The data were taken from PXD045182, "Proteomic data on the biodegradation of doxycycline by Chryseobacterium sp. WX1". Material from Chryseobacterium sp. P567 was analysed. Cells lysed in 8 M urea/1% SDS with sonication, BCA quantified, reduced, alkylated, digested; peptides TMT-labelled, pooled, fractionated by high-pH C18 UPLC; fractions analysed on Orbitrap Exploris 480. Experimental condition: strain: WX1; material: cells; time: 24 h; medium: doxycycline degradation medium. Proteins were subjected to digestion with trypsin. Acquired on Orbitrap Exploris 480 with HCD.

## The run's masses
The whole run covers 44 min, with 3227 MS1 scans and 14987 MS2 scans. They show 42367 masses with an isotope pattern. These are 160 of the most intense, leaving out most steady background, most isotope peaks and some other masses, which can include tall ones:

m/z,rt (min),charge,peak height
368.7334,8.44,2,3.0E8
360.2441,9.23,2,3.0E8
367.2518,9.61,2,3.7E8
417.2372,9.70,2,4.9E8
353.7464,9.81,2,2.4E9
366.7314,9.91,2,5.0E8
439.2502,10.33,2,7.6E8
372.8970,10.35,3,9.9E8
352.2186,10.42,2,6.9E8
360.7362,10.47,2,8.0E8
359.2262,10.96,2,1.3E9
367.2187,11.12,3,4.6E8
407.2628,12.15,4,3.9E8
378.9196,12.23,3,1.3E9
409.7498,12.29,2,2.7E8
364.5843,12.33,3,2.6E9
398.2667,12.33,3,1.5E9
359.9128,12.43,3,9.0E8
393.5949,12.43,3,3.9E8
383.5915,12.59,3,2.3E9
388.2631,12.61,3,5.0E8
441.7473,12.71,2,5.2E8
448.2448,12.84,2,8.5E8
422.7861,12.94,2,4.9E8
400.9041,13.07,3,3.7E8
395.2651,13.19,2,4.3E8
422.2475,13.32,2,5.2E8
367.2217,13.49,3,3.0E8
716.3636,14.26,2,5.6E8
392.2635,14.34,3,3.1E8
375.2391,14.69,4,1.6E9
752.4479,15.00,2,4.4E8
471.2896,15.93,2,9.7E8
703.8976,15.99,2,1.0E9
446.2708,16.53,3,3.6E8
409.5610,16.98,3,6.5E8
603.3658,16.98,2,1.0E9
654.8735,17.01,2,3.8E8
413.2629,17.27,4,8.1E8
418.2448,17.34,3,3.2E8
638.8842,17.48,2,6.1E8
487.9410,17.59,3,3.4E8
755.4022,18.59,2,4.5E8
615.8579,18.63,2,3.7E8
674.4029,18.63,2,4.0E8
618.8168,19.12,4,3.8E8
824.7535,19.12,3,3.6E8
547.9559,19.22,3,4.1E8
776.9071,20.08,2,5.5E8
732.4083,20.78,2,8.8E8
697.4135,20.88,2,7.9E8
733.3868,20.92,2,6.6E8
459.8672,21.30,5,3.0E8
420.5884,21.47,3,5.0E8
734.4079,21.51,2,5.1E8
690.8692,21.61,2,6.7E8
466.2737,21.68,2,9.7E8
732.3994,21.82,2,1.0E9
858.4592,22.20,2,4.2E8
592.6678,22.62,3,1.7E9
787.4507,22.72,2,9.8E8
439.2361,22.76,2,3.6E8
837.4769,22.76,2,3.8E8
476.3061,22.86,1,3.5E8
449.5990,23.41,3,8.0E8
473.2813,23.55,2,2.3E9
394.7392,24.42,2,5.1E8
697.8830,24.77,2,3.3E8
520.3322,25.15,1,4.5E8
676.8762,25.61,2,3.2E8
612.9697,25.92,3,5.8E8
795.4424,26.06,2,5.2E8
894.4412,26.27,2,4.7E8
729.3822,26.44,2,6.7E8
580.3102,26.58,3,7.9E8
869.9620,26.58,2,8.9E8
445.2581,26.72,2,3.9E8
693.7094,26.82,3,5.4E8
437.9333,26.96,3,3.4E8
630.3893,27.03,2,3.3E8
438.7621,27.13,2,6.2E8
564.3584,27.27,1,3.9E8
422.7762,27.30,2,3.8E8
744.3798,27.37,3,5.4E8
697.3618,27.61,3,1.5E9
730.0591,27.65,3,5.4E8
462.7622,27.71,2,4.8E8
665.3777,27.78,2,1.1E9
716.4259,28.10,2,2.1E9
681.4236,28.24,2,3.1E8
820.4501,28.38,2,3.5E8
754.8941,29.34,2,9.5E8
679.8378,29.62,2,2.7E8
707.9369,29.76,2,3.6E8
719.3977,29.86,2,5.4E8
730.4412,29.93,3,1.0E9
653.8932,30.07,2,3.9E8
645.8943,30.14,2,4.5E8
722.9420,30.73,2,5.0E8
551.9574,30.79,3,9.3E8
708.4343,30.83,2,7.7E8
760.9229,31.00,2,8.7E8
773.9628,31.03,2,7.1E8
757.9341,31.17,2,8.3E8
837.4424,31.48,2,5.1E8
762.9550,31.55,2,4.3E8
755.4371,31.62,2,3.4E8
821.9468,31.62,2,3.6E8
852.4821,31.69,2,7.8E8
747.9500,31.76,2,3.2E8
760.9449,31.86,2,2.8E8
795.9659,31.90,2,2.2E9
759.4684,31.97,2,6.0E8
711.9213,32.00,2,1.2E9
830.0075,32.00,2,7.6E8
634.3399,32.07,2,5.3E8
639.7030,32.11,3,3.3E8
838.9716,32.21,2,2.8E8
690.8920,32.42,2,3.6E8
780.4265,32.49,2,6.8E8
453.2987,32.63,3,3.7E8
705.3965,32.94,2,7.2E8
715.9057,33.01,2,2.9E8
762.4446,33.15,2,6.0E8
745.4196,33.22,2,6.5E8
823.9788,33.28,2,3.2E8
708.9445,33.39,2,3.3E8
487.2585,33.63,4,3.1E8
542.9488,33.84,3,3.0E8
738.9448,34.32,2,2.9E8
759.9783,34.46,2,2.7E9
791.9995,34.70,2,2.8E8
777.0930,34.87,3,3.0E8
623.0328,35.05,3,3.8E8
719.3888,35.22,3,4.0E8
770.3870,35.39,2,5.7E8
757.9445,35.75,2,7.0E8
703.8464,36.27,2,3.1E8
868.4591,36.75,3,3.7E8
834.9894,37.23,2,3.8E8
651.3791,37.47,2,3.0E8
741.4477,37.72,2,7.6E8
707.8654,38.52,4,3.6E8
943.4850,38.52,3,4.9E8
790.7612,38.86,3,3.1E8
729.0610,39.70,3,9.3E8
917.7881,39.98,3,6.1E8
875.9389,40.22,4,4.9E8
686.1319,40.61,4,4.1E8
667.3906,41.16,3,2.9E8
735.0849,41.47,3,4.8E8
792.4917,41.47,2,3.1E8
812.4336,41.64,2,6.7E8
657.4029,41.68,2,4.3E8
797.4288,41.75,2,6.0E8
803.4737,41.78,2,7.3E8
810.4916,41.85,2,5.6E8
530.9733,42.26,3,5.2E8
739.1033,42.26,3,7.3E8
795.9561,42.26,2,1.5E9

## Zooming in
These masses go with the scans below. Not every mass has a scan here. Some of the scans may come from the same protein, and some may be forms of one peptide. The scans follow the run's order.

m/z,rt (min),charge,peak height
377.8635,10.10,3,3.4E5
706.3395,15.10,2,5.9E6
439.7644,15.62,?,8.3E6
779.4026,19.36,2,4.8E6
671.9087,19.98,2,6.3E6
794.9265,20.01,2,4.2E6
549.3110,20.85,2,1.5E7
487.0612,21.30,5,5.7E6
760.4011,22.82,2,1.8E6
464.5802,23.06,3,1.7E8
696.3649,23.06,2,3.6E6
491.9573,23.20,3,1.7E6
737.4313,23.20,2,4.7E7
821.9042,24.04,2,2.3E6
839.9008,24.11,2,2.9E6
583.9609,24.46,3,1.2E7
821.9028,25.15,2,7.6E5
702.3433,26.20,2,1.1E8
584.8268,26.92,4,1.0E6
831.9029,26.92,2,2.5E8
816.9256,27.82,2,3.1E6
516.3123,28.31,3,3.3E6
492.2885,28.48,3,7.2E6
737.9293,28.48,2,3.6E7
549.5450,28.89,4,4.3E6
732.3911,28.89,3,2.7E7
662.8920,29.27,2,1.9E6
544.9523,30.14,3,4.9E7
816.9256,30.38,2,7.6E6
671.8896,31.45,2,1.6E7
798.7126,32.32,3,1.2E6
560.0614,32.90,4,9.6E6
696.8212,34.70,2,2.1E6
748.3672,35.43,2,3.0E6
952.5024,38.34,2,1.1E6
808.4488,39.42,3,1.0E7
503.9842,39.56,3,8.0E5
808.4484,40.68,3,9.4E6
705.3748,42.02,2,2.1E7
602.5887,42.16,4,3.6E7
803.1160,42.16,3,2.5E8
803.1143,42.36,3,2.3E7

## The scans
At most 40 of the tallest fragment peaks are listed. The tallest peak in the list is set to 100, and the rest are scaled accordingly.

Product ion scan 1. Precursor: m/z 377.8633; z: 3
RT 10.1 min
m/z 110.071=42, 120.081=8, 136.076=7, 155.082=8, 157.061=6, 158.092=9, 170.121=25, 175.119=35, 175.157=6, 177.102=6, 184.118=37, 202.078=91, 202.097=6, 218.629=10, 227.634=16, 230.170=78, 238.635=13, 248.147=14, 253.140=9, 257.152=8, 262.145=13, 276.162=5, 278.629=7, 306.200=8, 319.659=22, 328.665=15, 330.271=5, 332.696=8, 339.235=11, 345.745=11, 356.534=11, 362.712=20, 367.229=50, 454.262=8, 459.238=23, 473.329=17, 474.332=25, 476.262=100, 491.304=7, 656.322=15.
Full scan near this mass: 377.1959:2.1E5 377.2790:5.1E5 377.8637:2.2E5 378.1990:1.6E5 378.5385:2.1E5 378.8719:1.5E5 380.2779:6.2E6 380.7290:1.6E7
Identified fragments: 110.071 is imm(H), 120.081 is imm(F), 155.082 is PG internal, 158.092 is y_1-NH3, 175.119 is y_1, 184.118 is b_1^2, 218.629 is b_2-H2O^2, 227.634 is b_2^2, 230.170 is whole tag, 238.635 is y_4^2, 262.145 is b_3-H2O^2, 319.659 is b_4-H2O^2, 328.665 is b_4^2, 339.235 is a_1, 367.229 is b_1, 454.262 is b_2, 459.238 is y_4-NH3, 476.262 is y_4, 656.322 is b_4
Matches:
  (+229.16)-HSSDPGFR - 85%

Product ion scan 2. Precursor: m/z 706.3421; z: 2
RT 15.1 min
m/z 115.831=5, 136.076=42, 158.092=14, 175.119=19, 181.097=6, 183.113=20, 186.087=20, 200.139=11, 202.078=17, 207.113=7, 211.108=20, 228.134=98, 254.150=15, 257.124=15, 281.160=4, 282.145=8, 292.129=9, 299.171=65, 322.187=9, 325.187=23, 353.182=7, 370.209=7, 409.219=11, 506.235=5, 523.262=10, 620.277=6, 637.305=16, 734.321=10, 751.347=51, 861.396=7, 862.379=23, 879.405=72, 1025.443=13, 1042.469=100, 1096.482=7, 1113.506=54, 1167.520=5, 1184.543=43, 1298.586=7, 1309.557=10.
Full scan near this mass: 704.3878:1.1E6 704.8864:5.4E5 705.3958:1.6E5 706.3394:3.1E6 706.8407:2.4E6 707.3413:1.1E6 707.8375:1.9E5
Identified fragments: 136.076 is imm(Y), 158.092 is y_1-NH3, 175.119 is y_1, 186.087 is NA internal, 200.139 is a_2, 211.108 is b_2-NH3, 228.134 is b_2, 257.124 is NAA internal, 281.160 is b_3-H2O, 282.145 is b_3-NH3, 292.129 is YQ internal, 299.171 is b_3, 322.187 is y_2, 353.182 is b_4-NH3, 370.209 is b_4, 409.219 is y_3, 506.235 is y_4-NH3, 523.262 is y_4, 620.277 is y_5-NH3, 637.305 is y_5, 734.321 is y_6-NH3, 751.347 is y_6, 861.396 is y_7-H2O, 862.379 is y_7-NH3, 879.405 is y_7, 1025.443 is y_8-NH3, 1042.469 is y_8, 1096.482 is y_9-NH3, 1113.506 is y_9, 1167.520 is y_10-NH3, 1184.543 is y_10, 1298.586 is y_11
Matches:
  LNAAYQNNNSFR - 99%

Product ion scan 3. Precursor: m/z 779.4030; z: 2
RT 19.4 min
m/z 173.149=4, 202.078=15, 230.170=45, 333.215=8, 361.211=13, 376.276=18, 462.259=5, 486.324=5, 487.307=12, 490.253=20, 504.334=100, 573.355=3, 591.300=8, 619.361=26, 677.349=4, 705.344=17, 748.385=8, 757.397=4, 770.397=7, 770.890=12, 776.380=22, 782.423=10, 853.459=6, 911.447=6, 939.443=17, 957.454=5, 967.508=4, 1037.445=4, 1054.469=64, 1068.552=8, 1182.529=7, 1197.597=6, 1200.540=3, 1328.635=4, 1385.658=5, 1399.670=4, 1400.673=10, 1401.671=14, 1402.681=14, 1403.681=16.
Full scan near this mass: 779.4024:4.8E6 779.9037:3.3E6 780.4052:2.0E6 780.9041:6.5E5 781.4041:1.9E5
Identified fragments: 230.170 is whole tag, 333.215 is a_1, 361.211 is b_1, 376.276 is y_1, 462.259 is a_2, 486.324 is y_2-H2O, 487.307 is y_2-NH3, 490.253 is b_2, 504.334 is y_2, 591.300 is b_3, 619.361 is y_3, 677.349 is a_4, 705.344 is b_4, 748.385 is a_5, 770.397 is parent-H2O^2, 770.890 is parent-NH3^2, 776.380 is b_5, 782.423 is y_4, 853.459 is y_5, 911.447 is a_6, 939.443 is b_6, 967.508 is y_6, 1037.445 is b_7-NH3, 1054.469 is b_7, 1068.552 is y_7, 1182.529 is b_8, 1197.597 is y_8
Matches:
  (+229.16)-METNAYN(+0.98)QK(+229.16) - 99%

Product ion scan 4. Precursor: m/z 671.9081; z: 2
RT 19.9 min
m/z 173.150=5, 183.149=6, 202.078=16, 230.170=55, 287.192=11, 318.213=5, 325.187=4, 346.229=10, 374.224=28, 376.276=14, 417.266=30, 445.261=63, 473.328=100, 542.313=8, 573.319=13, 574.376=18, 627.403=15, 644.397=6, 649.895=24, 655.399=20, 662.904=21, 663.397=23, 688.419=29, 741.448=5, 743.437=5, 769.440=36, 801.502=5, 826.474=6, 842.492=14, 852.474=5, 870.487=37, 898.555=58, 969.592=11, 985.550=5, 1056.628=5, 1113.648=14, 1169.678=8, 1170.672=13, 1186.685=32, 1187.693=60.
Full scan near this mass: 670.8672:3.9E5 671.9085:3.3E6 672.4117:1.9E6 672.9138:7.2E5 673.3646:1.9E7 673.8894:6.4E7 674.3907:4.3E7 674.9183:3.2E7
Identified fragments: 230.170 is whole tag, 287.192 is b_1, 325.187 is PIN internal, 346.229 is a_2, 374.224 is b_2, 376.276 is y_1, 417.266 is a_3, 445.261 is b_3, 473.328 is y_2, 542.313 is b_4, 574.376 is y_3, 627.403 is a_5, 655.399 is b_5, 662.904 is parent-H2O^2, 663.397 is parent-NH3^2, 688.419 is y_4, 741.448 is a_6, 769.440 is b_6, 801.502 is y_5, 842.492 is a_7, 852.474 is b_7-H2O, 870.487 is b_7, 898.555 is y_6, 969.592 is y_7, 1056.628 is y_8
Matches:
  (+229.16)-GSAPINTPK(+229.16) - 99%

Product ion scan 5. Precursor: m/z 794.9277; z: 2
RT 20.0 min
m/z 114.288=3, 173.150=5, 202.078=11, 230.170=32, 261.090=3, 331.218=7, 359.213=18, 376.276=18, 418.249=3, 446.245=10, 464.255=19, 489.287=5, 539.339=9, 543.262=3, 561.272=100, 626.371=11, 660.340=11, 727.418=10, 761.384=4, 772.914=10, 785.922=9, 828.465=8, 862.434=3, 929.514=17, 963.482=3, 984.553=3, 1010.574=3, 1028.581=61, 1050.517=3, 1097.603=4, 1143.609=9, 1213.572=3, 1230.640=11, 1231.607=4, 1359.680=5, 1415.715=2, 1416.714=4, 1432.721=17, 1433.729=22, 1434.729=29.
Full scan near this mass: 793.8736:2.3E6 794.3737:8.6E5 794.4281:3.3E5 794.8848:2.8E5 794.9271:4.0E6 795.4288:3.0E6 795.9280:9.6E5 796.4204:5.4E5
Identified fragments: 230.170 is whole tag, 331.218 is a_1, 359.213 is b_1, 376.276 is y_1, 418.249 is a_2, 446.245 is b_2, 539.339 is y_2, 543.262 is b_3-H2O, 561.272 is b_3, 626.371 is y_3, 660.340 is b_4, 727.418 is y_4, 761.384 is b_5, 785.922 is parent-H2O^2, 828.465 is y_5, 862.434 is b_6, 929.514 is y_6, 963.482 is b_7, 1010.574 is y_7-H2O, 1028.581 is y_7, 1050.517 is b_8, 1143.609 is y_8, 1213.572 is b_9, 1230.640 is y_9
Matches:
  (+229.16)-ESN(+0.98)VTTTSYK(+229.16) - 99%

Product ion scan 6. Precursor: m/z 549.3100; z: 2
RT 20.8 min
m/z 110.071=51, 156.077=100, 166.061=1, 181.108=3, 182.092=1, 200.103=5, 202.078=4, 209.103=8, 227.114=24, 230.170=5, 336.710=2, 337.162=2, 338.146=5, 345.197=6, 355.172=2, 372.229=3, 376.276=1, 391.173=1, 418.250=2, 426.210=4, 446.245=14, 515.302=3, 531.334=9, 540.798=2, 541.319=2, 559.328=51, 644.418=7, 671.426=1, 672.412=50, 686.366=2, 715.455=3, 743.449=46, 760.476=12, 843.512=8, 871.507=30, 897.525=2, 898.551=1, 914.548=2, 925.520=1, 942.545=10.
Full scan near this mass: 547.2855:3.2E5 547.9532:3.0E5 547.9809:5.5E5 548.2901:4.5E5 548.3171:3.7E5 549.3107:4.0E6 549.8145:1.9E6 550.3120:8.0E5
Identified fragments: 110.071 is imm(H), 156.077 is y_1, 200.103 is AQ internal, 209.103 is y_2-H2O, 227.114 is y_2, 230.170 is whole tag, 337.162 is y_3-H2O, 338.146 is y_3-NH3, 345.197 is b_1, 355.172 is y_3, 418.250 is a_2, 426.210 is y_4, 446.245 is b_2, 531.334 is a_3, 540.798 is parent-NH3^2, 541.319 is b_3-H2O, 559.328 is b_3, 644.418 is a_4, 672.412 is b_4, 715.455 is a_5, 743.449 is b_5, 843.512 is a_6, 871.507 is b_6, 914.548 is a_7, 925.520 is b_7-NH3, 942.545 is b_7
Matches:
  (+229.16)-DTLIAQAH - 99%

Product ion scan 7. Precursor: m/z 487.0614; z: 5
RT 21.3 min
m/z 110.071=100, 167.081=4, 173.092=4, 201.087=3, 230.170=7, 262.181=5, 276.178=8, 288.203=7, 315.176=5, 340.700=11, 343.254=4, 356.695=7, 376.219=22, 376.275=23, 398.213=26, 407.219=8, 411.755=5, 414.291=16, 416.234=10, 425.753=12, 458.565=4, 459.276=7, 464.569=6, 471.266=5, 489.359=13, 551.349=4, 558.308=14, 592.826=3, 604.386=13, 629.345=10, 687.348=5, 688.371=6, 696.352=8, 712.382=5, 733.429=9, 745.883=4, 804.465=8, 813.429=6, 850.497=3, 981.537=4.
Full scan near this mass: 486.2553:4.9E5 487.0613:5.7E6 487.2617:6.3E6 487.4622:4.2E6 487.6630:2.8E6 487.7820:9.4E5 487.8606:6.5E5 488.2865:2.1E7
Identified fragments: 110.071 is imm(H), 173.092 is EA-CO internal, 201.087 is EA internal, 230.170 is whole tag, 276.178 is b_3^2, 340.700 is b_4^2, 343.254 is b_1, 376.219 is b_5^2, 376.275 is y_1, 414.291 is b_2, 425.753 is b_6^2, 464.569 is b_11^3, 471.266 is y_6^2, 489.359 is y_2, 551.349 is b_3, 592.826 is y_9^2, 604.386 is y_3, 687.348 is b_11-H2O^2, 696.352 is b_11^2, 733.429 is y_4, 745.883 is b_12^2, 804.465 is y_5, 850.497 is b_6, 981.537 is b_7
Matches:
  (+229.16)-LAHEAVMHESGVHAEDIK(+229.16) - 99%

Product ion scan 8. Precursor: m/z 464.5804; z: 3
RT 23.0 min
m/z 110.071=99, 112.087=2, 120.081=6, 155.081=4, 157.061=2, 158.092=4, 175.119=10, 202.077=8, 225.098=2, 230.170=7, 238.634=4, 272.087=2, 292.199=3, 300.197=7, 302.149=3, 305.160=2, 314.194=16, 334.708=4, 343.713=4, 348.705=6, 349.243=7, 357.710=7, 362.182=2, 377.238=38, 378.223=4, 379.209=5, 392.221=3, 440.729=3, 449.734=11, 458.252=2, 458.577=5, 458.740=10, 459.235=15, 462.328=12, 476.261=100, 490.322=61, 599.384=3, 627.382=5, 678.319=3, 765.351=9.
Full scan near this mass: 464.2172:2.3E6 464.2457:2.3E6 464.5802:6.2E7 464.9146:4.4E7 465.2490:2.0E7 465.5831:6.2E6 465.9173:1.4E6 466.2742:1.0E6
Against scan 1, the neutral mass is about 260.15 Da heavier. Recurring here: that scan's y_1, y_4 and y_4^2. Moved by the same mass, divided by the ion's charge: that scan's b_1 to 627.382 (b_3 here), b_1^2 to 314.194 (b_3^2 here), b_2^2 to 357.710 (b_4^2 here), b_4^2 to 458.740 (b_6^2 here).
Identified fragments: 110.071 is imm(H), 112.087 is imm(R-NH3), 120.081 is imm(F), 155.081 is PG internal, 158.092 is y_1-NH3, 175.119 is y_1, 225.098 is HS internal, 230.170 is whole tag, 238.634 is y_4^2, 302.149 is PGF internal, 305.160 is y_2-NH3, 314.194 is b_3^2, 348.705 is b_4-H2O^2, 349.243 is a_1, 357.710 is b_4^2, 362.182 is y_3-NH3, 377.238 is b_1, 379.209 is y_3, 392.221 is b_5-H2O^2, 449.734 is b_6-H2O^2, 458.252 is y_4-H2O, 458.577 is parent-H2O^3, 458.740 is b_6^2, 459.235 is y_4-NH3, 462.328 is a_2, 476.261 is y_4, 490.322 is b_2, 599.384 is a_3, 627.382 is b_3, 678.319 is y_6, 765.351 is y_7
Matches:
  (+229.16)-FIHSSDPGFR - 99%

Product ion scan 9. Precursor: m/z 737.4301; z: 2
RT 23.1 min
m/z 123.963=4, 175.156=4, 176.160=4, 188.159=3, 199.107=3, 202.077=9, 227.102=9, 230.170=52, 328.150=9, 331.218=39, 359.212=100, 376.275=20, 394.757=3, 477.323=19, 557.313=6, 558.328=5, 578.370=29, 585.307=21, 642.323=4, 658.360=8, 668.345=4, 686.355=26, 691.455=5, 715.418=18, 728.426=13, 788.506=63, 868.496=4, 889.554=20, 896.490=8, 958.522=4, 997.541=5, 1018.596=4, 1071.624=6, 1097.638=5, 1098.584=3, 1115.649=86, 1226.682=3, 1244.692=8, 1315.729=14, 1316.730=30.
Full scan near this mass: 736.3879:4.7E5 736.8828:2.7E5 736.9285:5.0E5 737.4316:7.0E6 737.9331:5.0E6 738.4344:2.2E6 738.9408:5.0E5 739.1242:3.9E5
Identified fragments: 199.107 is TP internal, 227.102 is PE internal, 230.170 is whole tag, 328.150 is PET internal, 331.218 is a_1, 359.212 is b_1, 376.275 is y_1, 394.757 is y_5^2, 477.323 is y_2, 557.313 is a_3, 558.328 is y_8^2, 578.370 is y_3, 585.307 is b_3, 658.360 is a_4, 668.345 is b_4-H2O, 686.355 is b_4, 691.455 is y_4, 728.426 is parent-H2O^2, 788.506 is y_5, 868.496 is a_6, 889.554 is y_6, 896.490 is b_6, 997.541 is b_7, 1018.596 is y_7, 1097.638 is y_8-H2O, 1098.584 is b_8, 1115.649 is y_8
Matches:
  (+229.16)-EPETPITTK(+229.16) - 99%

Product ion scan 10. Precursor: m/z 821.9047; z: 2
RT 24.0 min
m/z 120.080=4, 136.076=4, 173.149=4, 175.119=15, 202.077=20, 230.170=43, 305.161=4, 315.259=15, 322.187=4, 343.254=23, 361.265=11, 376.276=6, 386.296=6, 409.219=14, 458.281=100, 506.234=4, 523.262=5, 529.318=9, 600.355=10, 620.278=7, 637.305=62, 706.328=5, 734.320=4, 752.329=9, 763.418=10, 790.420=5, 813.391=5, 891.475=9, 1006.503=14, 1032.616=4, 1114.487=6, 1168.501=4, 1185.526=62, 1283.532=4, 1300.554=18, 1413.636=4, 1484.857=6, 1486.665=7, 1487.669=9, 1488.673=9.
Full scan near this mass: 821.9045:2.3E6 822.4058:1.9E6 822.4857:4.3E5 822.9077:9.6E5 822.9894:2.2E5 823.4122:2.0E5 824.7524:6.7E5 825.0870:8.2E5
Relative to scan 2, the neutral mass is about 231.13 Da heavier. The peaks in common include that scan's y_1, y_2, y_3, y_4 and y_5.
Identified fragments: 120.080 is imm(F), 136.076 is imm(Y), 175.119 is y_1, 230.170 is whole tag, 305.161 is y_2-NH3, 315.259 is a_1, 322.187 is y_2, 343.254 is b_1, 409.219 is y_3, 458.281 is b_2, 506.234 is y_4-NH3, 523.262 is y_4, 529.318 is b_3, 600.355 is b_4, 620.278 is y_5-NH3, 637.305 is y_5, 734.320 is y_6-H2O, 752.329 is y_6, 763.418 is b_5, 813.391 is parent-NH3^2, 891.475 is b_6, 1006.503 is b_7, 1114.487 is y_9, 1168.501 is y_10-NH3, 1185.526 is y_10, 1283.532 is y_11-NH3, 1300.554 is y_11
Matches:
  (+229.16)-LN(+0.98)AAYQN(+0.98)NNSFR - 99%

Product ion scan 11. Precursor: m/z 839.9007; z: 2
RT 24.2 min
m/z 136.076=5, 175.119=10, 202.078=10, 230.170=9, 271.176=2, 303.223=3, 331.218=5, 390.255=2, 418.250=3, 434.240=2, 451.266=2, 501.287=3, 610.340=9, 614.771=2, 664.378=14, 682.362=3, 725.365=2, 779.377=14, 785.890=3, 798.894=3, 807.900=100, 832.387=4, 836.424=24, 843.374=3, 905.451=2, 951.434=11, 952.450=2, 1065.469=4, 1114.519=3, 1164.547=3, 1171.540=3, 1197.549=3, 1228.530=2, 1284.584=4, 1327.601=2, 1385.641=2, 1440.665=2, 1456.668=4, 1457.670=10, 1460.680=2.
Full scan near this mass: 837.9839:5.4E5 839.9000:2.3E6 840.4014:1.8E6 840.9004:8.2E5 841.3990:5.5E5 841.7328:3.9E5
Identified fragments: 136.076 is imm(Y), 175.119 is y_1, 230.170 is whole tag, 271.176 is y_2-NH3, 303.223 is a_1, 331.218 is b_1, 390.255 is a_2, 418.250 is b_2, 434.240 is y_3-NH3, 451.266 is y_3, 501.287 is b_3-CH4SO, 664.378 is y_5, 779.377 is b_5-CH4SO, 807.900 is parent-CH4SO^2, 836.424 is y_7, 843.374 is b_5, 1065.469 is b_8-CH4SO, 1114.519 is y_9, 1197.549 is y_10-CH4SO, 1228.530 is b_9, 1284.584 is y_11-CH4SO, 1327.601 is b_10-CH4SO
Matches:
  (+229.16)-TSM(+15.99)YN(+0.98)GDNVYLR - 99%

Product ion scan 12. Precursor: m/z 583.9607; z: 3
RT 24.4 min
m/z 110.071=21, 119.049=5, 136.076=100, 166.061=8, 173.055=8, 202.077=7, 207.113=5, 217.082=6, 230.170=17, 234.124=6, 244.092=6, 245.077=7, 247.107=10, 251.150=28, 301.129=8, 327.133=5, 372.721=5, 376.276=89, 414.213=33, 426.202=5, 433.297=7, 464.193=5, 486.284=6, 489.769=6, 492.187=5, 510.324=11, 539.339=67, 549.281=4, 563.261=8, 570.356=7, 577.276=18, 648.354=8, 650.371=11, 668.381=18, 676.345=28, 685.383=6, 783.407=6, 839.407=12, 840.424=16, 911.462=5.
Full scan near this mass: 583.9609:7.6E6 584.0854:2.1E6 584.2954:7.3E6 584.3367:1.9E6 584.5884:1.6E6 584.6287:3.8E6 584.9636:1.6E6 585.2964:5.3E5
Identified fragments: 110.071 is imm(H), 136.076 is imm(Y), 173.055 is GD internal, 217.082 is DE-CO internal, 230.170 is whole tag, 244.092 is AGD internal, 245.077 is DE internal, 251.150 is b_2, 301.129 is HY internal, 327.133 is YY internal, 376.276 is y_1, 414.213 is b_3, 426.202 is YYV internal, 464.193 is HYY internal, 539.339 is y_2, 549.281 is a_4, 563.261 is HYYV internal, 577.276 is b_4, 648.354 is a_5, 650.371 is y_3-H2O, 668.381 is y_3, 676.345 is b_5, 783.407 is y_4, 839.407 is b_6, 840.424 is y_5, 911.462 is y_6
Matches:
  LHYYVYAGDEYK(+229.16) - 50%
  IHYYVYAGDEYK(+229.16) - 50%
Leucine and isoleucine cannot be told apart here.

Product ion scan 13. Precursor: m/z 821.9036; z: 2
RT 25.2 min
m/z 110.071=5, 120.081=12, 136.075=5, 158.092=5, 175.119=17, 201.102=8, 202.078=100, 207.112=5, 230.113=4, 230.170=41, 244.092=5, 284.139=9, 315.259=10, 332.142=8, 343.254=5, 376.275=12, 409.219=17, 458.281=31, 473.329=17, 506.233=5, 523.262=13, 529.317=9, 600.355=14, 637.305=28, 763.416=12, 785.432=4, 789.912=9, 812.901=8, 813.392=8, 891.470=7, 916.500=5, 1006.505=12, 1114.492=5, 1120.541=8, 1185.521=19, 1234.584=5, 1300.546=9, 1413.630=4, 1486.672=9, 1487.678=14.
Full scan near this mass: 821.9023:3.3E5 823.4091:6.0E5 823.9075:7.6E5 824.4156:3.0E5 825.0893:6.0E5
The same precursor as scan 10. Shared peaks include that scan's b_7, y_1, y_3, y_4, y_5, y_9, y_10 and y_11.
Identified fragments: 120.081 is imm(F), 136.075 is imm(Y), 158.092 is y_1-NH3, 175.119 is y_1, 230.170 is whole tag, 244.092 is QN(+0.98) internal, 315.259 is a_1, 343.254 is b_1, 409.219 is y_3, 458.281 is b_2, 506.233 is y_4-NH3, 523.262 is y_4, 529.317 is b_3, 600.355 is b_4, 637.305 is y_5, 763.416 is b_5, 812.901 is parent-H2O^2, 813.392 is parent-NH3^2, 891.470 is b_6, 1006.505 is b_7, 1114.492 is y_9, 1120.541 is b_8, 1185.521 is y_10, 1234.584 is b_9, 1300.546 is y_11
Matches:
  (+229.16)-LN(+0.98)AAYQN(+0.98)NNSFR - 95%

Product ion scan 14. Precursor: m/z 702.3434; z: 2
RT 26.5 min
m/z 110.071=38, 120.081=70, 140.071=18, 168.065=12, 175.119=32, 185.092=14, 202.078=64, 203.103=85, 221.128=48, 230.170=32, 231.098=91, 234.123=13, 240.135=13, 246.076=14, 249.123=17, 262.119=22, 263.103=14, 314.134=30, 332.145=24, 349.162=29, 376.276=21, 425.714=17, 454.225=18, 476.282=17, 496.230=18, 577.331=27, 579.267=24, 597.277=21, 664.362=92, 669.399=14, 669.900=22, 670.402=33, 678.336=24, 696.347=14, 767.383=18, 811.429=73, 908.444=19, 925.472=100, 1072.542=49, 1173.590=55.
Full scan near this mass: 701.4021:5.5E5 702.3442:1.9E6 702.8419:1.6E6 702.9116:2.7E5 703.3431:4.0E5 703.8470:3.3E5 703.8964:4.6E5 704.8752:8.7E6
Identified fragments: 120.081 is imm(F), 175.119 is y_1, 203.103 is a_2, 221.128 is TF-CO internal, 231.098 is b_2, 234.123 is FN-CO internal, 249.123 is TF internal, 262.119 is FN internal, 314.134 is b_3-H2O, 332.145 is b_3, 476.282 is y_4, 577.331 is y_5, 664.362 is y_6, 811.429 is y_7, 908.444 is y_8-NH3, 925.472 is y_8, 1072.542 is y_9, 1173.590 is y_10
Matches:
  TETFNFSTTVTR - 99%

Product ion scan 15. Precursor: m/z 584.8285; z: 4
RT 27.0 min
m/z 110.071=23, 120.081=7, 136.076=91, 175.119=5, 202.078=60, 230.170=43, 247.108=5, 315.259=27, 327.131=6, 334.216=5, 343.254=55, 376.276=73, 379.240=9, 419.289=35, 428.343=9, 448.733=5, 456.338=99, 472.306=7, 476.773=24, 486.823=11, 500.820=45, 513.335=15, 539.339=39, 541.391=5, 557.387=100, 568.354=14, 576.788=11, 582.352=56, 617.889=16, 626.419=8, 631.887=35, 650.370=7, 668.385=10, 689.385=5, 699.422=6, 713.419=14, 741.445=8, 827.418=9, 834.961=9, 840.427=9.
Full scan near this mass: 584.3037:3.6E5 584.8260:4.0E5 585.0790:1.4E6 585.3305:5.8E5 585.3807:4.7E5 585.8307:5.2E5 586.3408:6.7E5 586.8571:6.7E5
Identified fragments: 110.071 is imm(H), 136.076 is imm(Y), 230.170 is whole tag, 334.216 is b_4^3, 376.276 is y_1, 419.289 is b_3^2, 500.820 is b_4^2, 539.339 is y_2, 582.352 is b_5^2, 631.887 is b_6^2, 650.370 is y_3-H2O, 668.385 is y_3, 713.419 is b_7^2, 834.961 is b_10^2, 840.427 is y_5
Matches:
  (+229.16)-K(+229.16)IHYYVYAGDEYK(+229.16) - 60%
  (+229.16)-K(+229.16)LHYYVYAGDEYK(+229.16) - 40%
Leucine and isoleucine cannot be told apart here.

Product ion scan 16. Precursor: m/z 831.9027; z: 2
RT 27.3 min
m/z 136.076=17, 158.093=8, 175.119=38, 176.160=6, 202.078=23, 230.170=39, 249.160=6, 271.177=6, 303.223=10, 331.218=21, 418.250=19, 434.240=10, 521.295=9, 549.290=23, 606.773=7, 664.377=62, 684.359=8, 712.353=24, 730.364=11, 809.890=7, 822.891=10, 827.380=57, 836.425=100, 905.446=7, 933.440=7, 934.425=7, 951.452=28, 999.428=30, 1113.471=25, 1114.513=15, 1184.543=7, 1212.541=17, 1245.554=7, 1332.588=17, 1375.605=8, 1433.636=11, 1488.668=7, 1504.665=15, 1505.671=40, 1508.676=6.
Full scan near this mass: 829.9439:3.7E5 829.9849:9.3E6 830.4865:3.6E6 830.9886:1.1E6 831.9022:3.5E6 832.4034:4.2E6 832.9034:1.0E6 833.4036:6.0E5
Against scan 11, this peptide measures about 16.00 Da lighter. Shared peaks include that scan's b_1, b_2, y_1, y_5, y_7 and y_9. Moved by the same mass: that scan's b_5 to 827.380, b_9 to 1212.541.
Identified fragments: 136.076 is imm(Y), 158.093 is y_1-NH3, 175.119 is y_1, 230.170 is whole tag, 271.177 is y_2-NH3, 303.223 is a_1, 331.218 is b_1, 418.250 is b_2, 434.240 is y_3-NH3, 521.295 is a_3, 549.290 is b_3, 664.377 is y_5, 684.359 is a_4, 712.353 is b_4, 822.891 is parent-H2O^2, 827.380 is b_5, 836.425 is y_7, 933.440 is y_8-H2O, 934.425 is y_8-NH3, 951.452 is y_8, 999.428 is b_7, 1113.471 is b_8, 1114.513 is y_9, 1184.543 is a_9, 1212.541 is b_9, 1245.554 is y_10, 1332.588 is y_11, 1375.605 is b_10
Matches:
  (+229.16)-TSMYN(+0.98)GDNVYLR - 99%

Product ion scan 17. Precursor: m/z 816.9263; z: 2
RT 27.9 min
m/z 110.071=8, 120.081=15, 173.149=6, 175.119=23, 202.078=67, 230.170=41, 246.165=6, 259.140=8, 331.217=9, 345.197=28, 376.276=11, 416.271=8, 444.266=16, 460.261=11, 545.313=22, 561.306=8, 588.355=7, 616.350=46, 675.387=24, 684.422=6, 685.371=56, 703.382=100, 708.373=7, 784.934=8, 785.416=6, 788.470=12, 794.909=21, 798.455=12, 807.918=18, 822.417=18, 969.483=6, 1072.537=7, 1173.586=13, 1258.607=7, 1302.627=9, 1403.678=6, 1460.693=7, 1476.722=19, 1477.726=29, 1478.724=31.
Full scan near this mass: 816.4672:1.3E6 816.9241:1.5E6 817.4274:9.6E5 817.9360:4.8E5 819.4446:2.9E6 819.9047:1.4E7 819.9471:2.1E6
Relative to scan 14, the neutral mass is about 229.17 Da heavier. Shared peaks include that scan's y_1, y_9 and y_10. Moved by the same mass: that scan's b_2 to 460.261, b_3 to 561.306.
Identified fragments: 120.081 is imm(F), 175.119 is y_1, 230.170 is whole tag, 259.140 is y_2-NH3, 331.217 is b_1, 460.261 is b_2, 561.306 is b_3, 708.373 is b_4, 807.918 is parent-H2O^2, 822.417 is b_5, 969.483 is b_6, 1072.537 is y_9, 1173.586 is y_10, 1258.607 is b_9, 1302.627 is y_11
Matches:
  (+229.16)-TETFNFSTTVTR - 99%

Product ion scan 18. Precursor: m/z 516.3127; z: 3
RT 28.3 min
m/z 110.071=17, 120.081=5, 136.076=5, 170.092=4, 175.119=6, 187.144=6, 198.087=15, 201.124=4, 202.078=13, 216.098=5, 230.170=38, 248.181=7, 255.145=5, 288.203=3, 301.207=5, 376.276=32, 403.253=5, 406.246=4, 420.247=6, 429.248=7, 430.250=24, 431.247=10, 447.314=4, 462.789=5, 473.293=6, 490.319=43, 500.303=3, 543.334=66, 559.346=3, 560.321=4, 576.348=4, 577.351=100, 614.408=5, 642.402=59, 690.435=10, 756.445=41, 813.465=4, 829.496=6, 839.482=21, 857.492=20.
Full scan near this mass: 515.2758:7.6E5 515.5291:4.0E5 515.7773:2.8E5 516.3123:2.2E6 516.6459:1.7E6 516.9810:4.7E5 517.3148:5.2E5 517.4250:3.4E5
Identified fragments: 198.087 is NT-H2O internal, 201.124 is IS internal, 216.098 is NT internal, 230.170 is whole tag, 301.207 is b_1, 376.276 is y_1, 430.250 is b_2, 473.293 is y_2-NH3, 490.319 is y_2, 543.334 is b_3, 559.346 is y_8^2, 560.321 is y_3-NH3, 577.351 is y_3, 614.408 is a_4, 642.402 is b_4, 690.435 is y_4, 756.445 is b_5, 829.496 is a_6, 839.482 is b_6-H2O, 857.492 is b_6
Matches:
  (+229.16)-AELVNTISNK(+229.16) - 99%

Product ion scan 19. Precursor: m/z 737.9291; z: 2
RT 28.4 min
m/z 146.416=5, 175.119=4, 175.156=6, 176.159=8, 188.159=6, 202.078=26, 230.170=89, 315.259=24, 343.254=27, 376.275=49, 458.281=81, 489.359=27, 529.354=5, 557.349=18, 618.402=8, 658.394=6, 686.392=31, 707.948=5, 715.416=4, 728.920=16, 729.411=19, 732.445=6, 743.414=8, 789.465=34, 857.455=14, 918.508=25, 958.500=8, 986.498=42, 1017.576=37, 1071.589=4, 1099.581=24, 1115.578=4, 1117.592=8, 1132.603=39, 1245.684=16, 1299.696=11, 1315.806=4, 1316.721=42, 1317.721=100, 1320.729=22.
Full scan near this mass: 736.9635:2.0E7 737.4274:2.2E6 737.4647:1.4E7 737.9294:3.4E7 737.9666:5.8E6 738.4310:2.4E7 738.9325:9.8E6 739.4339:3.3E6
Identified fragments: 230.170 is whole tag, 315.259 is a_1, 343.254 is b_1, 376.275 is y_1, 458.281 is b_2, 489.359 is y_2, 529.354 is a_3, 557.349 is b_3, 618.402 is y_3, 658.394 is a_4, 686.392 is b_4, 715.416 is y_4-NH3, 728.920 is parent-H2O^2, 729.411 is parent-NH3^2, 732.445 is y_4, 743.414 is b_5, 789.465 is y_5, 857.455 is b_6, 918.508 is y_6, 958.500 is a_7, 986.498 is b_7, 1017.576 is y_7, 1071.589 is a_8, 1099.581 is b_8, 1115.578 is y_8-NH3, 1132.603 is y_8
Matches:
  (+229.16)-IDVEGNEIK(+229.16) - 99%

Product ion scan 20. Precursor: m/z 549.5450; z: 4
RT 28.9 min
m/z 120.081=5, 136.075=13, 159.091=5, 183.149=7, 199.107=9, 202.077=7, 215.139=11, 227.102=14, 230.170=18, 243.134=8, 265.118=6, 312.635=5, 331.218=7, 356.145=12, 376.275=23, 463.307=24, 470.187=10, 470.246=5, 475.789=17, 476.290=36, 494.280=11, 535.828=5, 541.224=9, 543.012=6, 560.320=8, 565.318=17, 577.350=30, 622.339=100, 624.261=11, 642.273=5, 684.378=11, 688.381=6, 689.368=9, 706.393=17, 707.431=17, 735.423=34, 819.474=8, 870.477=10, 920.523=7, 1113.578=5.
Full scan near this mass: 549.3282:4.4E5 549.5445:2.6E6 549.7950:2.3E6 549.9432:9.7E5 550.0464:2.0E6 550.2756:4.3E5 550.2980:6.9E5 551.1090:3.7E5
Identified fragments: 136.075 is imm(Y), 199.107 is PE-CO internal, 215.139 is TL internal, 227.102 is PE internal, 230.170 is whole tag, 243.134 is LE internal, 331.218 is b_1, 356.145 is PEE internal, 376.275 is y_1, 463.307 is y_2, 470.187 is PEEN internal, 494.280 is b_2, 541.224 is PEENA internal, 560.320 is y_3-NH3, 565.318 is b_3, 577.350 is y_3, 622.339 is b_4, 642.273 is PEENAT internal, 688.381 is y_4-H2O, 689.368 is y_4-NH3, 706.393 is y_4, 707.431 is a_5, 735.423 is b_5, 819.474 is y_5, 920.523 is y_6
Matches:
  (+229.16)-TYAGIPEENATLENSK(+229.16) - 99%

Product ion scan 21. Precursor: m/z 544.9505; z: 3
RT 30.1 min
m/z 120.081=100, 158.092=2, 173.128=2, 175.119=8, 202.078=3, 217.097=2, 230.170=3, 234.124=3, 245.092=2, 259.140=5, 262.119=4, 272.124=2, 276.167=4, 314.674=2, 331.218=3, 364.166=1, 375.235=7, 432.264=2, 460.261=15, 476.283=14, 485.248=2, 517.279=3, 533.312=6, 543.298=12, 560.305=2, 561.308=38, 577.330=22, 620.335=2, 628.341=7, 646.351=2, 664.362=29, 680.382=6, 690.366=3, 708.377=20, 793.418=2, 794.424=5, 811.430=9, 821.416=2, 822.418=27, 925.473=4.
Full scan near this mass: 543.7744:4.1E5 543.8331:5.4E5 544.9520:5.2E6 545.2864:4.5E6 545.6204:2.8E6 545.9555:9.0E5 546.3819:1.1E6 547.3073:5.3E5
Same neutral mass as scan 17, at another charge, but 2 min later. Shared peaks include scan 17's b_1, b_2, b_3, b_4, b_5 and y_1.
Identified fragments: 120.081 is imm(F), 158.092 is y_1-NH3, 175.119 is y_1, 230.170 is whole tag, 234.124 is FN-CO internal, 259.140 is y_2-NH3, 262.119 is FN internal, 276.167 is y_2, 331.218 is b_1, 375.235 is y_3, 432.264 is a_2, 460.261 is b_2, 476.283 is y_4, 533.312 is a_3, 543.298 is b_3-H2O, 560.305 is y_5-NH3, 561.308 is b_3, 577.330 is y_5, 646.351 is y_6-H2O, 664.362 is y_6, 680.382 is a_4, 690.366 is b_4-H2O, 708.377 is b_4, 793.418 is y_7-H2O, 794.424 is a_5, 811.430 is y_7, 822.418 is b_5, 925.473 is y_8
Matches:
  (+229.16)-TETFNFSTTVTR - 99%

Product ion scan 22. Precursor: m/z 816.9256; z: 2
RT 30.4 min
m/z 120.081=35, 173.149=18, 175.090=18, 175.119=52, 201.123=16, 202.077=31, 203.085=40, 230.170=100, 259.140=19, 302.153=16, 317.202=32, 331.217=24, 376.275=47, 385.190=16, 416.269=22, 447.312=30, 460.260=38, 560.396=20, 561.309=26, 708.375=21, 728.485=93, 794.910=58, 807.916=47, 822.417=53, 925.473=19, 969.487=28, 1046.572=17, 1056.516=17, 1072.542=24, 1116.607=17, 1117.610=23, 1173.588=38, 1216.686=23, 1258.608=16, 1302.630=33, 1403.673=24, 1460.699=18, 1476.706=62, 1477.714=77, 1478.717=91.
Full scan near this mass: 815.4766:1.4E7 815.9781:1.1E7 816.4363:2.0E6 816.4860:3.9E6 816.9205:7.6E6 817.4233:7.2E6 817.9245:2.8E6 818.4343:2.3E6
Same precursor as scan 17, but 2 min later. The peaks in common include that scan's b_4, b_5, b_6, b_9, y_1, y_9, y_10 and y_11.
Identified fragments: 120.081 is imm(F), 175.119 is y_1, 230.170 is whole tag, 259.140 is y_2-NH3, 331.217 is b_1, 460.260 is b_2, 561.309 is b_3, 708.375 is b_4, 807.916 is parent-H2O^2, 822.417 is b_5, 925.473 is y_8, 969.487 is b_6, 1056.516 is b_7, 1072.542 is y_9, 1173.588 is y_10, 1258.608 is b_9, 1302.630 is y_11
Matches:
  (+229.16)-TETFNFSTTVTR - 99%

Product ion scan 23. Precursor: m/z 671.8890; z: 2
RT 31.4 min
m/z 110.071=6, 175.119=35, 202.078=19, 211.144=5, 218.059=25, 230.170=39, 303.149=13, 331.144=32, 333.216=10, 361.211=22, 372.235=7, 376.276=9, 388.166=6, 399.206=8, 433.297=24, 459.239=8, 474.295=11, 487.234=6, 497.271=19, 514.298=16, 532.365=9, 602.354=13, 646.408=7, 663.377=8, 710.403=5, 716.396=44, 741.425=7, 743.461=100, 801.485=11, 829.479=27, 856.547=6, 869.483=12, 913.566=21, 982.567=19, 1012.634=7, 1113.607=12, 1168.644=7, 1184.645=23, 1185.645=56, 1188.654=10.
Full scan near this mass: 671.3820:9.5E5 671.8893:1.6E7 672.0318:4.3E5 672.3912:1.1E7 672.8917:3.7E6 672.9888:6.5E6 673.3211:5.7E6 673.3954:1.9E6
Identified fragments: 175.119 is y_1, 230.170 is whole tag, 333.216 is a_1, 361.211 is b_1, 474.295 is b_2, 497.271 is y_4-NH3, 514.298 is y_4, 602.354 is b_3, 663.377 is parent-NH3^2, 716.396 is b_4, 741.425 is y_6, 801.485 is a_5, 829.479 is b_5, 869.483 is y_7, 982.567 is y_8
Matches:
  (+229.16)-MIQNIPLER - 99%

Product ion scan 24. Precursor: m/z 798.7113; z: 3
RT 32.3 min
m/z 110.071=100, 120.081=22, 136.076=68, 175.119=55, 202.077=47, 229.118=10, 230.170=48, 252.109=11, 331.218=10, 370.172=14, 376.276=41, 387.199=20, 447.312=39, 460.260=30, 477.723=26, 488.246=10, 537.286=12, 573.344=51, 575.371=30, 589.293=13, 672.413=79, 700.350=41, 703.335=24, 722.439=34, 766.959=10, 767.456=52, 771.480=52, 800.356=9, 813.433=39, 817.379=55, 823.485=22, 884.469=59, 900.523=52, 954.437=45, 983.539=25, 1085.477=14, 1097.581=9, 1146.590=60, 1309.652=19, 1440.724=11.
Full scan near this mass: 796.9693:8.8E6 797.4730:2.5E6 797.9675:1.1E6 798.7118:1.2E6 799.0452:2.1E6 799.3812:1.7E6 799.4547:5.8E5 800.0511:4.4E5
Identified fragments: 110.071 is imm(H), 136.076 is imm(Y), 175.119 is y_1, 229.118 is VE internal, 230.170 is whole tag, 252.109 is HN internal, 331.218 is b_1, 370.172 is y_3-NH3, 387.199 is y_3, 460.260 is b_2, 477.723 is y_8^2, 488.246 is y_4, 573.344 is b_3, 589.293 is y_5, 672.413 is b_4, 703.335 is y_6, 771.480 is b_5, 800.356 is y_7-NH3, 817.379 is y_7, 900.523 is b_6, 954.437 is y_8, 1085.477 is y_9, 1146.590 is b_8, 1309.652 is b_9
Matches:
  (+229.16)-TEIVVEMDYMHNNTTPDR - 99%

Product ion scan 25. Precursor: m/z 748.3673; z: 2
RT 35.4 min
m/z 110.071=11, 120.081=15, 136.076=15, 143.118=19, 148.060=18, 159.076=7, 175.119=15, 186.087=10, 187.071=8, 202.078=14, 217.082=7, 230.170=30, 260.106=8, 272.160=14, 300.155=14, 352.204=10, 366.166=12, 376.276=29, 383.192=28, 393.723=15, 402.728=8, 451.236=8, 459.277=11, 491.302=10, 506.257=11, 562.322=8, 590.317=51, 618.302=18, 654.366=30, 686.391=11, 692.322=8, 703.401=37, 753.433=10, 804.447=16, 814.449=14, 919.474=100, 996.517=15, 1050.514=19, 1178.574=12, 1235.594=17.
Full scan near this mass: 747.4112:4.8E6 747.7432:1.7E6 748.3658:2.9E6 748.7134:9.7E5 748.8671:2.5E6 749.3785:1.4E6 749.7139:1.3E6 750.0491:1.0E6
Identified fragments: 148.060 is y_1, 186.087 is QG internal, 217.082 is TD internal, 230.170 is whole tag, 260.106 is MQ internal, 300.155 is y_3-H2O, 459.277 is b_3, 562.322 is a_4, 590.317 is b_4, 703.401 is b_5, 804.447 is b_6, 919.474 is b_7, 1050.514 is b_8, 1178.574 is b_9, 1235.594 is b_10
Matches:
  (+229.16)-TAGMLTDMQGIE - 99%

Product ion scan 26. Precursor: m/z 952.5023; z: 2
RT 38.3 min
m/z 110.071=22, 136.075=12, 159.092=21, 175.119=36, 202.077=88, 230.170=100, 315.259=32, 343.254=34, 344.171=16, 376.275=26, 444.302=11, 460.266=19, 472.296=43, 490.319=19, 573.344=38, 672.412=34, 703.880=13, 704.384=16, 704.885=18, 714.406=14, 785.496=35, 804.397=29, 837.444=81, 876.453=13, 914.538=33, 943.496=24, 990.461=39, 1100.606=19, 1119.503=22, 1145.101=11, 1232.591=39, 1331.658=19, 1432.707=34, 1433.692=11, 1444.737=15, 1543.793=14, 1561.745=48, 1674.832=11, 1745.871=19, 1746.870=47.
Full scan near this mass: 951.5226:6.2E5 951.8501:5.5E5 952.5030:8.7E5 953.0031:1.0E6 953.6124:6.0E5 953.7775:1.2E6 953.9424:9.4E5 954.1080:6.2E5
Identified fragments: 159.092 is imm(W), 175.119 is y_1, 230.170 is whole tag, 315.259 is a_1, 343.254 is b_1, 344.171 is y_2-NH3, 444.302 is a_2, 460.266 is y_3, 472.296 is b_2, 573.344 is b_3, 672.412 is b_4, 785.496 is b_5, 804.397 is y_6, 914.538 is b_6, 943.496 is parent-H2O^2, 990.461 is y_8, 1100.606 is b_8, 1119.503 is y_9, 1232.591 is y_10, 1331.658 is y_11, 1432.707 is y_12, 1444.737 is b_11, 1543.793 is b_12, 1561.745 is y_13
Matches:
  (+229.16)-IETVLEGESQEVWR - 99%

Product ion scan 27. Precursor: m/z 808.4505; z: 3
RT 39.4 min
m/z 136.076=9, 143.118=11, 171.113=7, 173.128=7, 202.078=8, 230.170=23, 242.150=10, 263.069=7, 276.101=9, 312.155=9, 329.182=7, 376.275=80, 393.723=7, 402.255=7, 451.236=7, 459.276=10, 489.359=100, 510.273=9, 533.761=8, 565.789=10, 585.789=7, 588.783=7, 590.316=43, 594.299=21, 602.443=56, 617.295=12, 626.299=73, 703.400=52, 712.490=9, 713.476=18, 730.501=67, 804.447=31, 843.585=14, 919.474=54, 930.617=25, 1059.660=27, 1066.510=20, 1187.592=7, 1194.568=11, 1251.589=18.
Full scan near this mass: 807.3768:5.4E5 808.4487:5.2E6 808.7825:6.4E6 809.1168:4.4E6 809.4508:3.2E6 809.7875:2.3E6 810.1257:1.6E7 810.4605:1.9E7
Against scan 25, this peptide measures about 927.61 Da heavier. Recurring here: that scan's b_3, b_4, b_5, b_6 and b_7.
Identified fragments: 143.118 is GI-CO internal, 171.113 is GI internal, 230.170 is whole tag, 242.150 is IQ internal, 263.069 is DM(+15.99) internal, 276.101 is M(+15.99)Q internal, 329.182 is SIQ internal, 376.275 is y_1, 402.255 is b_2, 459.276 is b_3, 489.359 is y_2, 590.316 is b_4, 602.443 is y_3, 703.400 is b_5, 712.490 is y_4-H2O, 713.476 is y_4-NH3, 730.501 is y_4, 804.447 is b_6, 843.585 is y_5, 919.474 is b_7, 930.617 is y_6, 1059.660 is y_7, 1066.510 is b_8, 1187.592 is b_10-CH4SO, 1194.568 is b_9, 1251.589 is b_10
Matches:
  (+229.16)-TAGMLTDM(+15.99)QGIESIQIIK(+229.16) - 99%

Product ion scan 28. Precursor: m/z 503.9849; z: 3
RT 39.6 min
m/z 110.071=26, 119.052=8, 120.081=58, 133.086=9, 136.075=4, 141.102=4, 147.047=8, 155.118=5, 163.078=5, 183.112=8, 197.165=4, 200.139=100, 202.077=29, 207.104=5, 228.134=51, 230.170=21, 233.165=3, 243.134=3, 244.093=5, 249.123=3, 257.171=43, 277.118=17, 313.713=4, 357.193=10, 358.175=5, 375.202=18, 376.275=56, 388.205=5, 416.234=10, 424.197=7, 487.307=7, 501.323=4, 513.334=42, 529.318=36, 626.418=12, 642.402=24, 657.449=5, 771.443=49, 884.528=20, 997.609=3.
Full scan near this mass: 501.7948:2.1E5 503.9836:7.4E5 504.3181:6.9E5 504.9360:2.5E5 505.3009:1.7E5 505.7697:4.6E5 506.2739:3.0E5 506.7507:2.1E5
Identified fragments: 110.071 is imm(H), 230.170 is whole tag, 243.134 is IE internal, 257.171 is y_2^2, 313.713 is y_3^2, 376.275 is y_1, 416.234 is b_2, 501.323 is a_3, 513.334 is y_2, 529.318 is b_3, 626.418 is y_3, 642.402 is b_4, 771.443 is b_5, 884.528 is b_6, 997.609 is b_7
Matches:
  (+229.16)-N(+0.98)AIIELLHK(+229.16) - 95%

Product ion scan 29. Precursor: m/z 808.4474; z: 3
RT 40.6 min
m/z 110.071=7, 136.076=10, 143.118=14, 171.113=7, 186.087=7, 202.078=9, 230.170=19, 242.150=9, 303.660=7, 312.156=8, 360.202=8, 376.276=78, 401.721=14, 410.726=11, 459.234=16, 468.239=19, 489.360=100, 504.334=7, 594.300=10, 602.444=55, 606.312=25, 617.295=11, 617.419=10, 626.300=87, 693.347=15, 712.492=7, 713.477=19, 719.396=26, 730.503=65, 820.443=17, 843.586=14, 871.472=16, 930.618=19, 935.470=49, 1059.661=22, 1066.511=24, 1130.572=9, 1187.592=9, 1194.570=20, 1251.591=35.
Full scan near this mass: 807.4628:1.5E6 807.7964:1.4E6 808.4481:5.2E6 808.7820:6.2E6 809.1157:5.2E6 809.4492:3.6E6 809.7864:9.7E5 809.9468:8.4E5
The same precursor as scan 27. A modification may sit on another residue here, which would move the fragments between the two sites. Recurring here: scan 27's b_10, y_1, y_2, y_3, y_4, y_5, y_6 and y_7.
Identified fragments: 143.118 is GI-CO internal, 171.113 is GI internal, 186.087 is QG internal, 230.170 is whole tag, 242.150 is IQ internal, 376.276 is y_1, 489.360 is y_2, 602.444 is y_3, 606.312 is b_4, 712.492 is y_4-H2O, 713.477 is y_4-NH3, 719.396 is b_5, 730.503 is y_4, 820.443 is b_6, 843.586 is y_5, 871.472 is b_7-CH4SO, 930.618 is y_6, 935.470 is b_7, 1059.661 is y_7, 1066.511 is b_8, 1130.572 is b_9-CH4SO, 1187.592 is b_10-CH4SO, 1194.570 is b_9, 1251.591 is b_10
Matches:
  (+229.16)-TAGM(+15.99)LTDMQGIESIQIIK(+229.16) - 99%

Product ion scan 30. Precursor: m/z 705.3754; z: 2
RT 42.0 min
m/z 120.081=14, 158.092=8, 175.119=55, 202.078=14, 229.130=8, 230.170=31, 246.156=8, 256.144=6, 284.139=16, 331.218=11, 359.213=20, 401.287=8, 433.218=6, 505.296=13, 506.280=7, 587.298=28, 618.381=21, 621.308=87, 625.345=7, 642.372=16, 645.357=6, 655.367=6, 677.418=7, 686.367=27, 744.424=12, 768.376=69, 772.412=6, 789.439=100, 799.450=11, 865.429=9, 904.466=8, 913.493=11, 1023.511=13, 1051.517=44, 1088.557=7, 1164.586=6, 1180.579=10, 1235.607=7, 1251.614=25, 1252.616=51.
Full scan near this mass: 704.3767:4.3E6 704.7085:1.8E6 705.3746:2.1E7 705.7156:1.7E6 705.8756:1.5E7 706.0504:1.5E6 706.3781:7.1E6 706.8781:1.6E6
Identified fragments: 120.081 is imm(F), 158.092 is y_1-NH3, 175.119 is y_1, 229.130 is y_2-NH3, 230.170 is whole tag, 246.156 is y_2, 256.144 is PW-CO internal, 284.139 is PW internal, 331.218 is a_1, 359.213 is b_1, 506.280 is b_2, 621.308 is b_3, 625.345 is y_5-NH3, 642.372 is y_5, 768.376 is b_4, 772.412 is y_6-NH3, 789.439 is y_6, 865.429 is b_5, 904.466 is y_7, 1023.511 is a_6, 1051.517 is b_6, 1164.586 is b_7
Matches:
  (+229.16)-EFDFPWIAR - 99%

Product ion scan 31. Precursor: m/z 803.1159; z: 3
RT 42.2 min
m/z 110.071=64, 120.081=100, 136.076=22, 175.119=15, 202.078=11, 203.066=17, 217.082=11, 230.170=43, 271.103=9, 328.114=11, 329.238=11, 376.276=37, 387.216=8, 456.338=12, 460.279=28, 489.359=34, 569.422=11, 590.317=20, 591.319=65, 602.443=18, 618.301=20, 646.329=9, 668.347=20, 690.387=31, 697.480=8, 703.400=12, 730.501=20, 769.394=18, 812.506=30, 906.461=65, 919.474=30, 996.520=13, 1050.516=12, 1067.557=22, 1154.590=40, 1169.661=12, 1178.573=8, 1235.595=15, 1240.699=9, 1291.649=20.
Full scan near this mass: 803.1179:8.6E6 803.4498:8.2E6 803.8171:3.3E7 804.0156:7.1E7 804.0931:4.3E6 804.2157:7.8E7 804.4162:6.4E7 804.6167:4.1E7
Compared with scan 29, the neutral mass is about 15.99 Da lighter. Recurring here: that scan's y_1, y_2, y_3 and y_4. Moved by the same mass: scan 29's b_4 to 590.317, b_5 to 703.400, b_7 to 919.474, b_8 to 1050.516, b_9 to 1178.573.
Identified fragments: 230.170 is whole tag, 376.276 is y_1, 489.359 is y_2, 590.317 is b_4, 602.443 is y_3, 703.400 is b_5, 730.501 is y_4, 919.474 is b_7, 1050.516 is b_8, 1178.573 is b_9, 1235.595 is b_10
Matches:
  (+229.16)-TAGMLTDMQGIESIQIIK(+229.16) - 99%

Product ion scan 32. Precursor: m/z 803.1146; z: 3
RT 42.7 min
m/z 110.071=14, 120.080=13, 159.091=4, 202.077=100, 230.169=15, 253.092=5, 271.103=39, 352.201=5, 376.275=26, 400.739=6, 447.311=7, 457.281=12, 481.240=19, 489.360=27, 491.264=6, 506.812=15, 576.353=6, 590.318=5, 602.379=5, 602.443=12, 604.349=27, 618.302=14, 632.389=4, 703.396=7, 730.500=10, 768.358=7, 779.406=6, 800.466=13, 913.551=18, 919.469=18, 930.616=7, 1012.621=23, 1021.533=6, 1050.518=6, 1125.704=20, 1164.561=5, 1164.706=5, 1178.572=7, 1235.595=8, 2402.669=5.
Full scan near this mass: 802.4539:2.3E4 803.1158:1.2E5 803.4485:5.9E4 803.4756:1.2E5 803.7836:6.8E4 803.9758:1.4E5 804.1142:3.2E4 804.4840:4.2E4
The same precursor as scan 31. Shared peaks include that scan's b_7, b_8, b_9, b_10, y_1, y_2, y_3 and y_4.
Identified fragments: 230.169 is whole tag, 376.275 is y_1, 489.360 is y_2, 590.318 is b_4, 602.443 is y_3, 703.396 is b_5, 730.500 is y_4, 919.469 is b_7, 930.616 is y_6, 1050.518 is b_8, 1178.572 is b_9, 1235.595 is b_10
Matches:
  (+229.16)-TAGMLTDMQGIESIQIIK(+229.16) - 99%

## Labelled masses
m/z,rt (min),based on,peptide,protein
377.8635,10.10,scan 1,(+229.16)-HSSDPGFR,Uncharacterized protein (A0A411DQ12)
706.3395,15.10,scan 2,LNAAYQNNNSFR,TonB-dependent siderophore receptor (A0A411DNI3)
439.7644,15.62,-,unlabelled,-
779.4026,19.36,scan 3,(+229.16)-METNAYN(+0.98)QK(+229.16),Uncharacterized protein (A0A411DQ12)
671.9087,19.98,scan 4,(+229.16)-GSAPINTPK(+229.16),TonB-dependent siderophore receptor (A0A411DNI3)
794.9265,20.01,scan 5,(+229.16)-ESN(+0.98)VTTTSYK(+229.16),TonB-dependent siderophore receptor (A0A411DNI3)
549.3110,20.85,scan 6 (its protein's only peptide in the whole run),(+229.16)-DTLIAQAH,M23ase beta-sheet core domain-containing protein (A0A411DQR3) (rests on one peptide)
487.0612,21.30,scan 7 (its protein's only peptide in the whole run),(+229.16)-LAHEAVMHESGVHAEDIK(+229.16),Carbohydrate kinase (A0A411DSU7) (rests on one peptide)
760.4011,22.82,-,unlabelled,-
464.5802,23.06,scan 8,(+229.16)-FIHSSDPGFR,Uncharacterized protein (A0A411DQ12)
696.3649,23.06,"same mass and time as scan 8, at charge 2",(+229.16)-FIHSSDPGFR,Uncharacterized protein (A0A411DQ12)
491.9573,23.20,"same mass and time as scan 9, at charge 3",(+229.16)-EPETPITTK(+229.16),bshB1
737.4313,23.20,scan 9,(+229.16)-EPETPITTK(+229.16),bshB1
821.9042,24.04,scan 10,(+229.16)-LN(+0.98)AAYQN(+0.98)NNSFR,TonB-dependent siderophore receptor (A0A411DNI3)
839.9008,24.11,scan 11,(+229.16)-TSM(+15.99)YN(+0.98)GDNVYLR,DNA-binding protein (A0A0N0ZTD9)
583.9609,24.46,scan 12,LHYYVYAGDEYK(+229.16) (I or L uncertain),Uncharacterized protein (A0A411DQ12)
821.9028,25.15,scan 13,(+229.16)-LN(+0.98)AAYQN(+0.98)NNSFR,TonB-dependent siderophore receptor (A0A411DNI3)
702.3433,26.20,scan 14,TETFNFSTTVTR,TonB-dependent siderophore receptor (A0A411DNI3)
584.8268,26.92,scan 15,(+229.16)-K(+229.16)IHYYVYAGDEYK(+229.16) (I or L uncertain),Uncharacterized protein (A0A411DQ12)
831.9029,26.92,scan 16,(+229.16)-TSMYN(+0.98)GDNVYLR,DNA-binding protein (A0A0N0ZTD9)
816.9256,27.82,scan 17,(+229.16)-TETFNFSTTVTR,TonB-dependent siderophore receptor (A0A411DNI3)
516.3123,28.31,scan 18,(+229.16)-AELVNTISNK(+229.16),DNA-binding protein (A0A0N0ZTD9)
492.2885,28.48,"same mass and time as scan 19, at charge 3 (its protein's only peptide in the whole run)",(+229.16)-IDVEGNEIK(+229.16),FkbM family methyltransferase (A0AAD0YZX0) (rests on one peptide)
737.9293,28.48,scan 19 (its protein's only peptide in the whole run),(+229.16)-IDVEGNEIK(+229.16),FkbM family methyltransferase (A0AAD0YZX0) (rests on one peptide)
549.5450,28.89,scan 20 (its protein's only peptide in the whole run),(+229.16)-TYAGIPEENATLENSK(+229.16),speB (rests on one peptide)
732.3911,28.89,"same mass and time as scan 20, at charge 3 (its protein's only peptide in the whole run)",(+229.16)-TYAGIPEENATLENSK(+229.16),speB (rests on one peptide)
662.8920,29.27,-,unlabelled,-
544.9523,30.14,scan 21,(+229.16)-TETFNFSTTVTR,TonB-dependent siderophore receptor (A0A411DNI3)
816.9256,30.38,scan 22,(+229.16)-TETFNFSTTVTR,TonB-dependent siderophore receptor (A0A411DNI3)
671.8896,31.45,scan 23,(+229.16)-MIQNIPLER,3'-5' exonuclease (A0AAD1DWM7)
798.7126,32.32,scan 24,(+229.16)-TEIVVEMDYMHNNTTPDR,TonB-dependent siderophore receptor (A0A411DNI3)
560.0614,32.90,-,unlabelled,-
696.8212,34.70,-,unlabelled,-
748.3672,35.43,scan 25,(+229.16)-TAGMLTDMQGIE,TonB-dependent siderophore receptor (A0A411DNI3)
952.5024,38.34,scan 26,(+229.16)-IETVLEGESQEVWR,bshB1
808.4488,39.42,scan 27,(+229.16)-TAGMLTDM(+15.99)QGIESIQIIK(+229.16),TonB-dependent siderophore receptor (A0A411DNI3)
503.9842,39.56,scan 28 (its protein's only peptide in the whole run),(+229.16)-N(+0.98)AIIELLHK(+229.16),DUF4760 domain-containing protein (A0A411DTC2) (rests on one peptide)
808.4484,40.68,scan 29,(+229.16)-TAGM(+15.99)LTDMQGIESIQIIK(+229.16),TonB-dependent siderophore receptor (A0A411DNI3)
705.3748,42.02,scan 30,(+229.16)-EFDFPWIAR,3'-5' exonuclease (A0AAD1DWM7)
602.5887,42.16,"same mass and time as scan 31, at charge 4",(+229.16)-TAGMLTDMQGIESIQIIK(+229.16),TonB-dependent siderophore receptor (A0A411DNI3)
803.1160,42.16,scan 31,(+229.16)-TAGMLTDMQGIESIQIIK(+229.16),TonB-dependent siderophore receptor (A0A411DNI3)
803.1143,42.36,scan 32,(+229.16)-TAGMLTDMQGIESIQIIK(+229.16),TonB-dependent siderophore receptor (A0A411DNI3)

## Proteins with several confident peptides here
- Scans 1, 3, 8, 12 and 15: 5 peptides of Uncharacterized protein (EU348_14895, A0A411DQ12, Chryseobacterium indologenes). These scans cover residues 1-9 and 65-87 of its 157 residues.
- Scans 2, 4, 5, 10, 13, 14, 17, 21, 22, 24, 25, 27, 29, 31 and 32: 7 peptides of TonB-dependent siderophore receptor (EU348_12360, A0A411DNI3, Chryseobacterium indologenes). These scans cover residues 127-144, 209-220, 242-259, 290-301, 381-390 and 597-605 of its 723 residues.
- Scans 9 and 26: 2 peptides of Bacillithiol biosynthesis deacetylase BshB1 (bshB1, A0A411DHX9, Chryseobacterium indologenes). These scans cover residues 131-144 and 190-198 of its 239 residues.
- Scans 11, 16 and 18: 2 peptides of DNA-binding protein (AOB46_16145, A0A0N0ZTD9, Chryseobacterium indologenes). These scans cover residues 4-13 and 34-45 of its 96 residues.
- Scans 23 and 30: 2 peptides of 3'-5' exonuclease (EG352_15405, A0AAD1DWM7, Chryseobacterium indologenes). These scans cover residues 1-9 and 117-125 of its 233 residues.